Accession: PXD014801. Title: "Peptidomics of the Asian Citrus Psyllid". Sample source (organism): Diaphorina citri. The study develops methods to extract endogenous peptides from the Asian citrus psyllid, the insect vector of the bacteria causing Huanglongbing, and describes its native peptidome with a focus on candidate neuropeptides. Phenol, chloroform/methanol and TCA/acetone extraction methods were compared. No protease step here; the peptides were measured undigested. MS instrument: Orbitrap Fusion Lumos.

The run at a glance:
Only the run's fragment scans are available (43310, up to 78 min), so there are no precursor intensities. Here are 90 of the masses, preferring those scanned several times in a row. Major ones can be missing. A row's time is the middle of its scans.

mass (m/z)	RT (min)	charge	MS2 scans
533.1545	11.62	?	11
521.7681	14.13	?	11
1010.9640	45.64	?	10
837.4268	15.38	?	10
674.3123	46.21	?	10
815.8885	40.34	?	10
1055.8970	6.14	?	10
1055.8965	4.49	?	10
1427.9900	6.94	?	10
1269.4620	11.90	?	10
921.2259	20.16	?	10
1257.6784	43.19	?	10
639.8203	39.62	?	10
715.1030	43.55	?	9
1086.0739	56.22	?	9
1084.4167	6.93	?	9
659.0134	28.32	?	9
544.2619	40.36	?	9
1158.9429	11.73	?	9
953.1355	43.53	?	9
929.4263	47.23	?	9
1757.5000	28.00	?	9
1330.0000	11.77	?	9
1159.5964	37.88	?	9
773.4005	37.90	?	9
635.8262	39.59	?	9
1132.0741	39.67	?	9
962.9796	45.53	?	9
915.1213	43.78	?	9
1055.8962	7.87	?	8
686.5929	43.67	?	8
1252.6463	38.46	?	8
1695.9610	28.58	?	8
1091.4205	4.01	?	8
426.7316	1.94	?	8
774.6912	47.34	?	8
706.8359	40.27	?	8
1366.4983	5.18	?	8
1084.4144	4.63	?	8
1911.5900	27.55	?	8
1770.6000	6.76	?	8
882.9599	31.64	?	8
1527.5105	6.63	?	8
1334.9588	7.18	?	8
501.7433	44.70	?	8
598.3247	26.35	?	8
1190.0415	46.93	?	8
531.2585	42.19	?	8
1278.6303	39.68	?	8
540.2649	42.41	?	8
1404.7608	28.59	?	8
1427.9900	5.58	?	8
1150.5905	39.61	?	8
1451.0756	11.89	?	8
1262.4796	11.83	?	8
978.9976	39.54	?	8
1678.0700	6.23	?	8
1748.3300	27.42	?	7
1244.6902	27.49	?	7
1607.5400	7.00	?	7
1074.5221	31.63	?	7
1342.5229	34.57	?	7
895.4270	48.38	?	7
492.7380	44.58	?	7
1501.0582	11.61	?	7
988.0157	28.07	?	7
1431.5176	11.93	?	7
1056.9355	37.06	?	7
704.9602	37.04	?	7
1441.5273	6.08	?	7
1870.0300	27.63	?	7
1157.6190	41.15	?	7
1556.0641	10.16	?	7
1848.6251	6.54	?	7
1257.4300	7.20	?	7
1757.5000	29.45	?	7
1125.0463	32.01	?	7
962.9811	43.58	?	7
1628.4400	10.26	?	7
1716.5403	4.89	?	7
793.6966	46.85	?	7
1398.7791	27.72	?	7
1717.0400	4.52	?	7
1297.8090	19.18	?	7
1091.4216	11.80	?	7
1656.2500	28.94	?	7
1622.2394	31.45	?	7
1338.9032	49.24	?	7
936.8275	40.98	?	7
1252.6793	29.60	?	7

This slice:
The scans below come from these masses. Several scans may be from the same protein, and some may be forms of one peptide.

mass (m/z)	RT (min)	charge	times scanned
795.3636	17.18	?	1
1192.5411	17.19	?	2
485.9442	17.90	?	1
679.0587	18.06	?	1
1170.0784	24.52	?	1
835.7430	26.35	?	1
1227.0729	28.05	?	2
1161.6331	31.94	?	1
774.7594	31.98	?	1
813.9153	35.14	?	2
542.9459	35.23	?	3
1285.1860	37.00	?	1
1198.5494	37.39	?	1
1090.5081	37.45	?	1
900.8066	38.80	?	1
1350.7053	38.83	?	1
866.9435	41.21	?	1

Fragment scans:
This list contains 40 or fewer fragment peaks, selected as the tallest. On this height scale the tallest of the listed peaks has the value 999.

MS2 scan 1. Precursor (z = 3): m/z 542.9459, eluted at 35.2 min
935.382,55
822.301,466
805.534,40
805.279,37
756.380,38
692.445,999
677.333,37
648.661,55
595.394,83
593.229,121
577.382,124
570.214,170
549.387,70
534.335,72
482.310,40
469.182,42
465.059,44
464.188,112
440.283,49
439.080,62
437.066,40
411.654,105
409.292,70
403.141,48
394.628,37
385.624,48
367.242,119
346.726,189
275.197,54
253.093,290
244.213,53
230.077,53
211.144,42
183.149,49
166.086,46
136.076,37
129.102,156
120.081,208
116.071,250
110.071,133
Fragment annotation:
110.071  imm(H)
116.071  y1
211.144  y2-H2O
230.077  internal-ND
253.093  b2
346.726  y6++
367.242  internal-PIR
403.141  b7-NH3++
411.654  b7++
464.188  b4
482.310  y4
570.214  internal-PNEND
577.382  internal-PIRPI
593.229  b5
595.394  y5
692.445  y6
756.380  b13++
805.279  b7-NH3
805.534  y7
822.301  b7
935.382  b8
Candidate peptides: {"HDPNENDLPIRPIP": "99%"}
Protein: Uncharacterized protein LOC103510411 isoform X1 (LOC103510411, A0A1S4ED84)

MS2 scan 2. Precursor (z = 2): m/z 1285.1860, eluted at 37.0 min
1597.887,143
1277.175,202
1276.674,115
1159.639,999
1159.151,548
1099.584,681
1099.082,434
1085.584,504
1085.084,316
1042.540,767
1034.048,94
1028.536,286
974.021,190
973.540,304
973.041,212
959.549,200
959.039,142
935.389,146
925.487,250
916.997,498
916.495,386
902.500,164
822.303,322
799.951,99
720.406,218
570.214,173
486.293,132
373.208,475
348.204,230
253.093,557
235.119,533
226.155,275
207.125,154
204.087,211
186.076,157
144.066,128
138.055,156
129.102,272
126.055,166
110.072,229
Relative to scan 1, this peptide measures about 942.54 Da heavier. Recurring here: scan 1's b2, b7 and b8.
Fragment annotation:
110.072  imm(H)
253.093  b2
348.204  internal-PHI
373.208  y3
486.293  y4
570.214  internal-PNEND
720.406  y6
822.303  b7
925.487  b16++
935.389  b8
1042.540  b18++
1099.082  b19++
1099.584  b19++ 13C
1159.151  y20++
1276.674  p-NH3++
1277.175  p-NH3++ 13C
Candidate peptides: {"HDPNENDLPIRPIPIQPHIPKE": "90%"}
Protein: Uncharacterized protein LOC103510411 isoform X1 (LOC103510411, A0A1S4ED84)

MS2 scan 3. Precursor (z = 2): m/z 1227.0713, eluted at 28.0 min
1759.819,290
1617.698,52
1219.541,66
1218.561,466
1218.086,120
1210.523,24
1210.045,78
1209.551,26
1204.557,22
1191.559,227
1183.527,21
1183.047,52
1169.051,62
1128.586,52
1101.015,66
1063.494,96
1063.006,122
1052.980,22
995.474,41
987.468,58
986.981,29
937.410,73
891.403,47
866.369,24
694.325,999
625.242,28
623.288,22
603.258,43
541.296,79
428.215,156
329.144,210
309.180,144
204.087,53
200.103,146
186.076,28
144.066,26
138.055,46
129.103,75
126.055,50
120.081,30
Fragment annotation:
120.081  imm(F)
200.103  b2
329.144  b3
428.215  b4
541.296  b5
694.325  y6
866.369  y8
891.403  y16++
937.410  y9
986.981  b18++
1063.006  y19++
1101.015  b20++
1183.047  y21-NH3++
1191.559  y21++
1218.561  p-NH3++
1617.698  y15-NH3
1759.819  b16
Candidate peptides: {"AQEVIMFGNQQNRAGDGRNNYA": "99%"}
Protein: Prohormone-2-like (LOC103508851, A0A3Q0IS93)

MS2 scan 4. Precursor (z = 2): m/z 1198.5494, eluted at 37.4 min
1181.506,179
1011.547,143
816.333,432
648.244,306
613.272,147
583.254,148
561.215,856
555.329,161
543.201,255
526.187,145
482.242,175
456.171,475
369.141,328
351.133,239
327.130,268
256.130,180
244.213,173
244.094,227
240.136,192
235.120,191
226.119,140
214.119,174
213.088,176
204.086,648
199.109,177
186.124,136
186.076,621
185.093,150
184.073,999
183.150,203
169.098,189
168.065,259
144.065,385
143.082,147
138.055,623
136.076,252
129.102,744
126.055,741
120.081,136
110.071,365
Fragment annotation:
136.076  imm(Y)
186.124  a2
214.119  b2
256.130  internal-PAS
327.130  internal-PDN
456.171  internal-PDNE
543.201  y5-H2O
555.329  b5
561.215  y5
648.244  y6
816.333  y8
1011.547  b9
Candidate peptides: {"NVNKVDDLIYEYNPASPDNES": "90%"}
Protein: Vitellogenin-A1-like (LOC103523199, A0A3Q0JK51)

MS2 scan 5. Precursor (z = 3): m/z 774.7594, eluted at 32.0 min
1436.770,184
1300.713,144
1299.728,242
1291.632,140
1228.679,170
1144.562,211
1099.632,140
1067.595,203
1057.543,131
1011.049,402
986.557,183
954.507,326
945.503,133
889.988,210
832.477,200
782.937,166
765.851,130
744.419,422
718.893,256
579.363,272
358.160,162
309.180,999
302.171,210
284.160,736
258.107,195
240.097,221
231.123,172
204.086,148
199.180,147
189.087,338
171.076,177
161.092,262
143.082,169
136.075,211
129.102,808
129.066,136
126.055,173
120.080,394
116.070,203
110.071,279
Fragment annotation:
110.071  imm(H)
161.092  a2
171.076  b2-H2O
189.087  b2
284.160  b3-H2O
302.171  b3
358.160  internal-LED
718.893  y12++
744.419  y6
782.937  y13++
832.477  y14++
889.988  y15++
945.503  y16-H2O++
954.507  y16++
986.557  y8
1011.049  y17++
1067.595  y18++
1099.632  y9
1228.679  y10
1299.728  y11
1436.770  y12
Candidate peptides: {"STLLEDVKHAELNKPRMNKV": "99%"}
Protein: Prohormone-2-like (LOC103508851, A0A3Q0IS93)

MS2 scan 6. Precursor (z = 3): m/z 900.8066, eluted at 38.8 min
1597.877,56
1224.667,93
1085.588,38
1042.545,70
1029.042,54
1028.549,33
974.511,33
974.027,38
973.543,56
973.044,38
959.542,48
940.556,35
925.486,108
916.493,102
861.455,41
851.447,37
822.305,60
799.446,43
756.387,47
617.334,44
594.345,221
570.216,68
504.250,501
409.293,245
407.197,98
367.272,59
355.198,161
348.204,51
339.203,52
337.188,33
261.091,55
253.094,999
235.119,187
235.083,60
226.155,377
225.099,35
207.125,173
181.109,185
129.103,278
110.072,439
Against scan 2, this peptide measures about 131.04 Da heavier. The peaks in common include scan 2's b2, b7, b16++ and b18++. Moved by the same mass, divided by the ion's charge: scan 2's y3 to 504.250 (y4 here), y4 to 617.334 (y5 here), y6 to 851.447 (y7 here), y20++ to 1224.667 (y21++ here).
Fragment annotation:
110.072  imm(H)
207.125  internal-PH-CO
225.099  a2
226.155  internal-PK
235.083  b2-H2O
235.119  internal-PH
253.094  b2
261.091  y2-H2O
337.188  internal-PKE-H2O
339.203  internal-PIQ
348.204  internal-PHI
355.198  internal-PKE
407.197  y3
504.250  y4
570.216  internal-PNEND
617.334  y5
756.387  b13++
822.305  b7
851.447  y7
861.455  b15++
925.486  b16++
1042.545  b18++
1224.667  y21++
Candidate peptides: {"HDPNENDLPIRPIPIQPHIPKEM": "90%"}
Protein: Uncharacterized protein LOC103510411 isoform X1 (LOC103510411, A0A1S4ED84)

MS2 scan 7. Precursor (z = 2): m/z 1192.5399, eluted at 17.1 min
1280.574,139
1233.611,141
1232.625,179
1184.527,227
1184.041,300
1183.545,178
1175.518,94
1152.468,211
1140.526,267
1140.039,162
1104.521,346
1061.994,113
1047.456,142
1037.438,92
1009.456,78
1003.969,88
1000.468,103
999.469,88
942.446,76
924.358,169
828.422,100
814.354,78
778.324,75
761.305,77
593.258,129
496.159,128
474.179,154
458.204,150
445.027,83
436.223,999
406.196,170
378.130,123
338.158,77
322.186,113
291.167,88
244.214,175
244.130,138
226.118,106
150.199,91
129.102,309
Fragment annotation:
244.130  internal-DK
291.167  y3
378.130  b3
406.196  y4
593.258  b5
761.305  y7-NH3
778.324  y7
924.358  b8
1003.969  y18++
1009.456  a9
1037.438  b9
1047.456  b18++
1104.521  y10
1140.039  b20++
1152.468  b10
1183.545  p-H2O++
1184.041  p-NH3++
1232.625  y11
1280.574  b11
Candidate peptides: {"FDDKSSEDIDKPTKQEDDGKS": "99%"}
Protein: Uncharacterized protein LOC103510915 (LOC103510915, A0A3Q0IWI7)

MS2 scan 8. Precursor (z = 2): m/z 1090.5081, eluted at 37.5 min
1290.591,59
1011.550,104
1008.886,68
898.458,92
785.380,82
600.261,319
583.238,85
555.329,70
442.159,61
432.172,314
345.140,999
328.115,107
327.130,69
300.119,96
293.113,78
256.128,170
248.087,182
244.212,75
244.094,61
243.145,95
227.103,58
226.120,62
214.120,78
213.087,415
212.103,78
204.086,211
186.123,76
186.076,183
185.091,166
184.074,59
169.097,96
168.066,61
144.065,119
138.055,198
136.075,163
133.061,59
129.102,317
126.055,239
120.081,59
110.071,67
Compared with scan 4, this peptide measures about 216.08 Da lighter. Recurring here: scan 4's b2, b5 and b9. Shifted by that mass: scan 4's y5 to 345.140 (y3 here), y6 to 432.172 (y4 here), y8 to 600.261 (y6 here).
Fragment annotation:
133.061  y1
136.075  imm(Y)
169.097  internal-PA
185.091  internal-SP
186.123  a2
212.103  internal-NP
213.087  internal-PD
214.120  b2
243.145  internal-NK
248.087  y2
256.128  internal-PAS
293.113  internal-YE
300.119  internal-SPD
327.130  y3-H2O
328.115  y3-NH3
345.140  y3
432.172  y4
555.329  b5
583.238  y6-NH3
600.261  y6
785.380  b7
898.458  b8
1011.550  b9
Candidate peptides: {"NVNKVDDLIYEYNPASPDN": "99%"}
Protein: Vitellogenin-A1-like (LOC103523199, A0A3Q0JK51)

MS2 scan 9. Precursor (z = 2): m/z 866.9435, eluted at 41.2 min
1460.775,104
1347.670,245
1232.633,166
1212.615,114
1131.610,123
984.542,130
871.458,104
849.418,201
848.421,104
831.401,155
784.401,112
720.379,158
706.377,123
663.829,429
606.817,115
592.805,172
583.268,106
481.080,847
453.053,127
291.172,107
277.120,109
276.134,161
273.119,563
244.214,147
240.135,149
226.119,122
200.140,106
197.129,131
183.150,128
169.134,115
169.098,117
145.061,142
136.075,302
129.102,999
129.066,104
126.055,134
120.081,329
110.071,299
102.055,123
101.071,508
Fragment annotation:
101.071  imm(Q)
110.071  imm(H)
120.081  imm(F)
145.061  b2
273.119  b3
276.134  y2-H2O
277.120  y2-NH3
606.817  b11++
663.829  b12++
720.379  b13++
784.401  b14++
871.458  y7
984.542  y8
1131.610  y9
1212.615  b11
1232.633  y10
1347.670  y11
1460.775  y12
Candidate peptides: {"SGQIDTFLRGHNLQF": "99%"}
Protein: Extensin-like isoform X1 (LOC103514102, A0A3Q0J3G4)

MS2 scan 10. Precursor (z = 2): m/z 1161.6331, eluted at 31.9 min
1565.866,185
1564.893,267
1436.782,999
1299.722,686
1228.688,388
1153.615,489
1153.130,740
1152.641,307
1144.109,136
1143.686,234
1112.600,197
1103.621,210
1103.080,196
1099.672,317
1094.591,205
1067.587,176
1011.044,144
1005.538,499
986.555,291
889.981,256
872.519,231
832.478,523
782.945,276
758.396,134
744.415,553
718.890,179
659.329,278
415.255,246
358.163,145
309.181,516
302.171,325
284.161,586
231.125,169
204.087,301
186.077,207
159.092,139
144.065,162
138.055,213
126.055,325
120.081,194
The same neutral mass as scan 5, at another charge and at about the same time. The peaks in common include that scan's y11, y12, y12++, y13++, y14++, y15++, y17++ and y18++.
Fragment annotation:
284.161  b3-H2O
302.171  b3
358.163  internal-LED
415.255  b4
659.329  b6
718.890  y12++
744.415  y6
758.396  b7
782.945  y13++
832.478  y14++
872.519  y7
889.981  y15++
986.555  y8
1005.538  b9-H2O
1011.044  y17++
1067.587  y18++
1094.591  b10
1103.080  b19++
1152.641  p-H2O++
1153.130  p-NH3++
1228.688  y10
1299.722  y11
1436.782  y12
1564.893  y13
Candidate peptides: {"STLLEDVKHAELNKPRMNKV": "99%"}
Protein: Prohormone-2-like (LOC103508851, A0A3Q0IS93)

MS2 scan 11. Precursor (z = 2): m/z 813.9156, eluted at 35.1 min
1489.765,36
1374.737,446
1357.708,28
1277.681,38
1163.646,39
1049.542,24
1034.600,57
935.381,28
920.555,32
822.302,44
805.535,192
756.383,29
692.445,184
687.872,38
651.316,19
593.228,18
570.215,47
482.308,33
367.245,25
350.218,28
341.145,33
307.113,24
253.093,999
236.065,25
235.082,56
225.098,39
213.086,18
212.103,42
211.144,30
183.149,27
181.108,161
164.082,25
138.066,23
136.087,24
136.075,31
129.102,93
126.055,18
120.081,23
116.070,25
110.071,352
Same neutral mass as scan 1, in a different charge state and at about the same time. Recurring here: scan 1's b5, b7, b8, b13++, y1, y4, y6 and y7.
Fragment annotation:
110.071  imm(H)
116.070  y1
211.144  y2-H2O
212.103  internal-PN
213.086  internal-DP
225.098  a2
235.082  b2-H2O
253.093  b2
341.145  internal-PNE
367.245  internal-PIR
482.308  y4
570.215  internal-PNEND
593.228  b5
651.316  b11++
687.872  y12++
692.445  y6
756.383  b13++
805.535  y7
822.302  b7
920.555  y8
935.381  b8
1034.600  y9
1163.646  y10
1277.681  y11
1357.708  y12-NH3
1374.737  y12
1489.765  y13
Candidate peptides: {"HDPNENDLPIRPIP": "99%"}
Protein: Uncharacterized protein LOC103510411 isoform X1 (LOC103510411, A0A1S4ED84)

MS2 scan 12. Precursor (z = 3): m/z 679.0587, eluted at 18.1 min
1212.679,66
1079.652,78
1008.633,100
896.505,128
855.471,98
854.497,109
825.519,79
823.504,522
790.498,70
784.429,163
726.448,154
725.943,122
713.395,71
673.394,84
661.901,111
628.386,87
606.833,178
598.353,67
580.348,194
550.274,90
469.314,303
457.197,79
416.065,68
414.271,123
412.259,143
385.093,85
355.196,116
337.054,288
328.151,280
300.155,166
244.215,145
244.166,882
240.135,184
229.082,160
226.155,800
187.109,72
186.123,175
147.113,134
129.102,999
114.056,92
Fragment annotation:
114.056  b1
129.102  y1-H2O
147.113  y1
186.123  internal-GK
226.155  y2-H2O
229.082  b2
244.166  y2
300.155  a3
328.151  b3
355.196  internal-PKE
412.259  y7++
457.197  b4
469.314  y4
580.348  y5-H2O
598.353  y5
606.833  b12++
661.901  y13++
673.394  p-NH3+++
713.395  b6
725.943  y14++
726.448  y6
784.429  b7
823.504  y7
854.497  y16++
855.471  b8
896.505  b17++
1008.633  y9
1079.652  y10
1212.679  b12
Candidate peptides: {"(ac)-ADVEKKAATAGKPKEPKPK": "99%"}
Protein: 60S ribosomal protein L7 (LOC103511987, A0A3Q0IYW2)

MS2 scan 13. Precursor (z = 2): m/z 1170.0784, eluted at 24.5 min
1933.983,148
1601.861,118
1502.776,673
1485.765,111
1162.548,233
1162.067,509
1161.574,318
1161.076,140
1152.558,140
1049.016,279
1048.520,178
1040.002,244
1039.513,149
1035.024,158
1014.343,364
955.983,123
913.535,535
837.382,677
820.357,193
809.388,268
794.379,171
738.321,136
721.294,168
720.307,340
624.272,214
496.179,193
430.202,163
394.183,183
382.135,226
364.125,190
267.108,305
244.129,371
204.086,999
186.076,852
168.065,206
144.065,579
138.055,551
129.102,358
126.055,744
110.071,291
Fragment annotation:
110.071  imm(H)
244.129  y2
267.108  b2
364.125  b3-H2O
382.135  b3
430.202  y3
496.179  b4
624.272  b5
720.307  b6-H2O
721.294  b6-NH3
738.321  b6
809.388  a7
820.357  b7-NH3
837.382  b7
913.535  y7
1039.513  b17-H2O++
1040.002  b17-NH3++
1048.520  b17++
1049.016  b17++ 13C
1161.076  p-H2O++
1161.574  p-NH3++
1162.067  p-NH3++ 13C
1485.765  y12-NH3
1502.776  y12
1601.861  y13
Candidate peptides: {"HEDNKNVPETFDARKKWPQ": "99%"}
Protein: Cathepsin B-like cysteine proteinase (LOC113471629, A0A3Q0JHZ4)

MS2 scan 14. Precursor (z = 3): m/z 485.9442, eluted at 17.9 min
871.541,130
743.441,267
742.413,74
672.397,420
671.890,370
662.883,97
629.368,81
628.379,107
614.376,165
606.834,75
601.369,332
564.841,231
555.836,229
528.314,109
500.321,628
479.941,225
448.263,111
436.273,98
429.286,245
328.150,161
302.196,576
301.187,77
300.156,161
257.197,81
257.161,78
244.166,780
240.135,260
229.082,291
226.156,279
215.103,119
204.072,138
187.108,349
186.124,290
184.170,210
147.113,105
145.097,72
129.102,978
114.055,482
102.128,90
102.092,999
Compared with scan 12, the neutral mass is about 579.34 Da lighter. Recurring here: that scan's b1, b2, b3, b12++, y1 and y2. Moved by the same mass, divided by the ion's charge: scan 12's y9 to 429.286 (y4 here), y10 to 500.321 (y5 here), y14++ to 436.273 (y9++ here).
Fragment annotation:
114.055  b1
129.102  y1-H2O
147.113  y1
186.124  internal-GK
187.108  internal-DV-CO
215.103  internal-DV
226.156  y2-H2O
229.082  b2
244.166  y2
257.161  internal-AGK
257.197  internal-KK
300.156  a3
301.187  y6++
328.150  b3
429.286  y4
436.273  y9++
448.263  y13+++
479.941  p-H2O+++
500.321  y5
555.836  y11-H2O++
564.841  y11++
601.369  y6
606.834  b12++
614.376  y12++
662.883  y13-H2O++
671.890  y13++
672.397  y13++ 13C
743.441  y8
871.541  y9
Candidate peptides: {"(ac)-ADVEKKAATAGKPK": "99%"}
Protein: 60S ribosomal protein L7 (LOC103511987, A0A3Q0IYW2)

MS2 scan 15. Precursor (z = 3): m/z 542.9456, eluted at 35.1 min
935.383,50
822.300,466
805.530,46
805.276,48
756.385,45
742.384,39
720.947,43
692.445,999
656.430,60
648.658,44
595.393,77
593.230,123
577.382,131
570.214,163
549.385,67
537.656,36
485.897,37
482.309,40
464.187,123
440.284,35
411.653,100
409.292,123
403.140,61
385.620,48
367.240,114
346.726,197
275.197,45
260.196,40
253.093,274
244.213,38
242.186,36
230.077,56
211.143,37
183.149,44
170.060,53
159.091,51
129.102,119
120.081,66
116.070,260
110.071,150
Same precursor as scan 1 and at about the same time. Recurring here: scan 1's b8, b13++, y1, y4, y5, y6, y6++ and y7.
Fragment annotation:
110.071  imm(H)
116.070  y1
211.143  y2-H2O
230.077  internal-ND
253.093  b2
346.726  y6++
403.140  b7-NH3++
411.653  b7++
464.187  b4
482.309  y4
570.214  internal-PNEND
577.382  internal-PIRPI
593.230  b5
595.393  y5
692.445  y6
756.385  b13++
805.276  b7-NH3
805.530  y7
822.300  b7
935.383  b8
Candidate peptides: {"HDPNENDLPIRPIP": "99%"}
Protein: Uncharacterized protein LOC103510411 isoform X1 (LOC103510411, A0A1S4ED84)

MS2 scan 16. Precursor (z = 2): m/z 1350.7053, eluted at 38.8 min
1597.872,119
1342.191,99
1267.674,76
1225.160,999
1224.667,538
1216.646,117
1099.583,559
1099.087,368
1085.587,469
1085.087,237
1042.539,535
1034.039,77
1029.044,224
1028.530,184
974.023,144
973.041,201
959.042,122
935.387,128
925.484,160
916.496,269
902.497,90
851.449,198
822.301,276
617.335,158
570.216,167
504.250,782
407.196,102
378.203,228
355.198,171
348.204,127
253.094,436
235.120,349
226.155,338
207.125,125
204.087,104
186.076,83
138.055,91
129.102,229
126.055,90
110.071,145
The same neutral mass as scan 6, in a different charge state and at about the same time. Recurring here: scan 6's b7, b16++, b18++, y3, y4, y5, y7 and y21++.
Fragment annotation:
110.071  imm(H)
207.125  internal-PH-CO
226.155  internal-PK
235.120  internal-PH
253.094  b2
348.204  internal-PHI
355.198  internal-PKE
407.196  y3
504.250  y4
570.216  internal-PNEND
617.335  y5
822.301  b7
851.449  y7
925.484  b16++
935.387  b8
1034.039  b18-NH3++
1042.539  b18++
1099.087  b19++
1099.583  b19++ 13C
1224.667  y21++
1225.160  y21++ 13C
1267.674  b22-NH3++
1342.191  p-NH3++
Candidate peptides: {"HDPNENDLPIRPIPIQPHIPKEM": "90%"}
Protein: Uncharacterized protein LOC103510411 isoform X1 (LOC103510411, A0A1S4ED84)

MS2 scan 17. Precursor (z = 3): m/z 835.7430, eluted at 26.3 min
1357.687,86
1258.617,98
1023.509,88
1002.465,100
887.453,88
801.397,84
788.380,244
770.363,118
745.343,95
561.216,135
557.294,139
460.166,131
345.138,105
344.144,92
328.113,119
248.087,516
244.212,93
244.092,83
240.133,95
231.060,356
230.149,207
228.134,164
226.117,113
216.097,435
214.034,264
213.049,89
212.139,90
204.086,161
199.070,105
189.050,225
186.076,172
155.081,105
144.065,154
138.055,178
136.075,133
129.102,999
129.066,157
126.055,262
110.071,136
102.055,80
Fragment annotation:
102.055  imm(E)
199.070  b2-NH3
216.097  b2
231.060  y2-NH3
248.087  y2
328.113  b3-NH3
344.144  y3-NH3
345.138  b3
460.166  b4
561.216  b5
745.343  b13++
770.363  b7-H2O
788.380  b7
887.453  b8
1002.465  b9
1023.509  b18++
1357.687  y12-NH3
Candidate peptides: {"TNEDTKVVDETKEVKEEAVIND": "90%"}
Protein: Failed axon connections (LOC108254655, A0A3Q0IJ25)

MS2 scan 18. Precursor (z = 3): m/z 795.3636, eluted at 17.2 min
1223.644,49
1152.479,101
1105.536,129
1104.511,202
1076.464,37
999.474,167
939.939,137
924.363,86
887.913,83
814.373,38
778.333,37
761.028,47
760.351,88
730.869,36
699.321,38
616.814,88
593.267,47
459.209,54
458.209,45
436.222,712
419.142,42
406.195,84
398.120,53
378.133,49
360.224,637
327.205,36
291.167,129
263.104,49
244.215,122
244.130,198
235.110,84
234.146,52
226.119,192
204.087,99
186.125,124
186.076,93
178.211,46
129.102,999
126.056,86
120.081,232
Same neutral mass as scan 7, in a different charge state and at about the same time. Recurring here: that scan's b3, b5, b8, b10, y3, y4 and y7.
Fragment annotation:
120.081  imm(F)
234.146  y2
235.110  a2
263.104  b2
291.167  y3
327.205  internal-KPT
378.133  b3
406.195  y4
419.142  internal-SSED
593.267  b5
616.814  y11++
730.869  y13++
778.333  y7
887.913  y16-NH3++
924.363  b8
939.939  y17++
1152.479  b10
Candidate peptides: {"FDDKSSEDIDKPTKQEDDGKS": "99%"}
Protein: Uncharacterized protein LOC103510915 (LOC103510915, A0A3Q0IWI7)

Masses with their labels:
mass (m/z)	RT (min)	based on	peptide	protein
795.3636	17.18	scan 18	FDDKSSEDIDKPTKQEDDGKS	Uncharacterized protein LOC103510915 (A0A3Q0IWI7)
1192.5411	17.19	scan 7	FDDKSSEDIDKPTKQEDDGKS	Uncharacterized protein LOC103510915 (A0A3Q0IWI7)
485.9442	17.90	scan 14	(ac)-ADVEKKAATAGKPK	60S ribosomal protein L7 (A0A3Q0IYW2)
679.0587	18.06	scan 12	(ac)-ADVEKKAATAGKPKEPKPK	60S ribosomal protein L7 (A0A3Q0IYW2)
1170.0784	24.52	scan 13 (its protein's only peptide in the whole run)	HEDNKNVPETFDARKKWPQ	Cathepsin B-like cysteine proteinase (A0A3Q0JHZ4) (rests on one peptide)
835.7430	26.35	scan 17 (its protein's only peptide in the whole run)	TNEDTKVVDETKEVKEEAVIND	Failed axon connections (A0A3Q0IJ25) (rests on one peptide)
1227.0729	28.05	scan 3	AQEVIMFGNQQNRAGDGRNNYA	Prohormone-2-like (A0A3Q0IS93)
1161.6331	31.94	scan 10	STLLEDVKHAELNKPRMNKV	Prohormone-2-like (A0A3Q0IS93)
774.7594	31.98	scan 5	STLLEDVKHAELNKPRMNKV	Prohormone-2-like (A0A3Q0IS93)
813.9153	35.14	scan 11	HDPNENDLPIRPIP	Uncharacterized protein LOC103510411 isoform X1 (A0A1S4ED84)
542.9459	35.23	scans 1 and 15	HDPNENDLPIRPIP	Uncharacterized protein LOC103510411 isoform X1 (A0A1S4ED84)
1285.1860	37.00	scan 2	HDPNENDLPIRPIPIQPHIPKE	Uncharacterized protein LOC103510411 isoform X1 (A0A1S4ED84)
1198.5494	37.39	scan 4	NVNKVDDLIYEYNPASPDNES	Vitellogenin-A1-like (A0A3Q0JK51)
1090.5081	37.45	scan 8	NVNKVDDLIYEYNPASPDN	Vitellogenin-A1-like (A0A3Q0JK51)
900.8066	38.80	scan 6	HDPNENDLPIRPIPIQPHIPKEM	Uncharacterized protein LOC103510411 isoform X1 (A0A1S4ED84)
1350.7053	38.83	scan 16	HDPNENDLPIRPIPIQPHIPKEM	Uncharacterized protein LOC103510411 isoform X1 (A0A1S4ED84)
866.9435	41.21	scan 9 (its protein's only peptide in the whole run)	SGQIDTFLRGHNLQF	Extensin-like isoform X1 (A0A3Q0J3G4) (rests on one peptide)

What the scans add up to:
- Scans 1, 2, 6, 11, 15 and 16: 3 peptides of Uncharacterized protein LOC103510411 isoform X1 (LOC103510411, A0A1S4ED84). These scans cover residues 161-183 of its 271 residues.
- Scans 3, 5 and 10: 2 peptides of Prohormone-2-like (LOC103508851, A0A3Q0IS93). These scans cover residues 21-40 and 43-64 of its 292 residues.
- Scans 4 and 8: 2 peptides of Vitellogenin-A1-like (LOC103523199, A0A3Q0JK51). These scans cover residues 379-399 of its 1533 residues.
- Scans 12 and 14: 2 peptides of 60S ribosomal protein L7 (LOC103511987, A0A3Q0IYW2). These scans cover residues 2-20 of its 235 residues.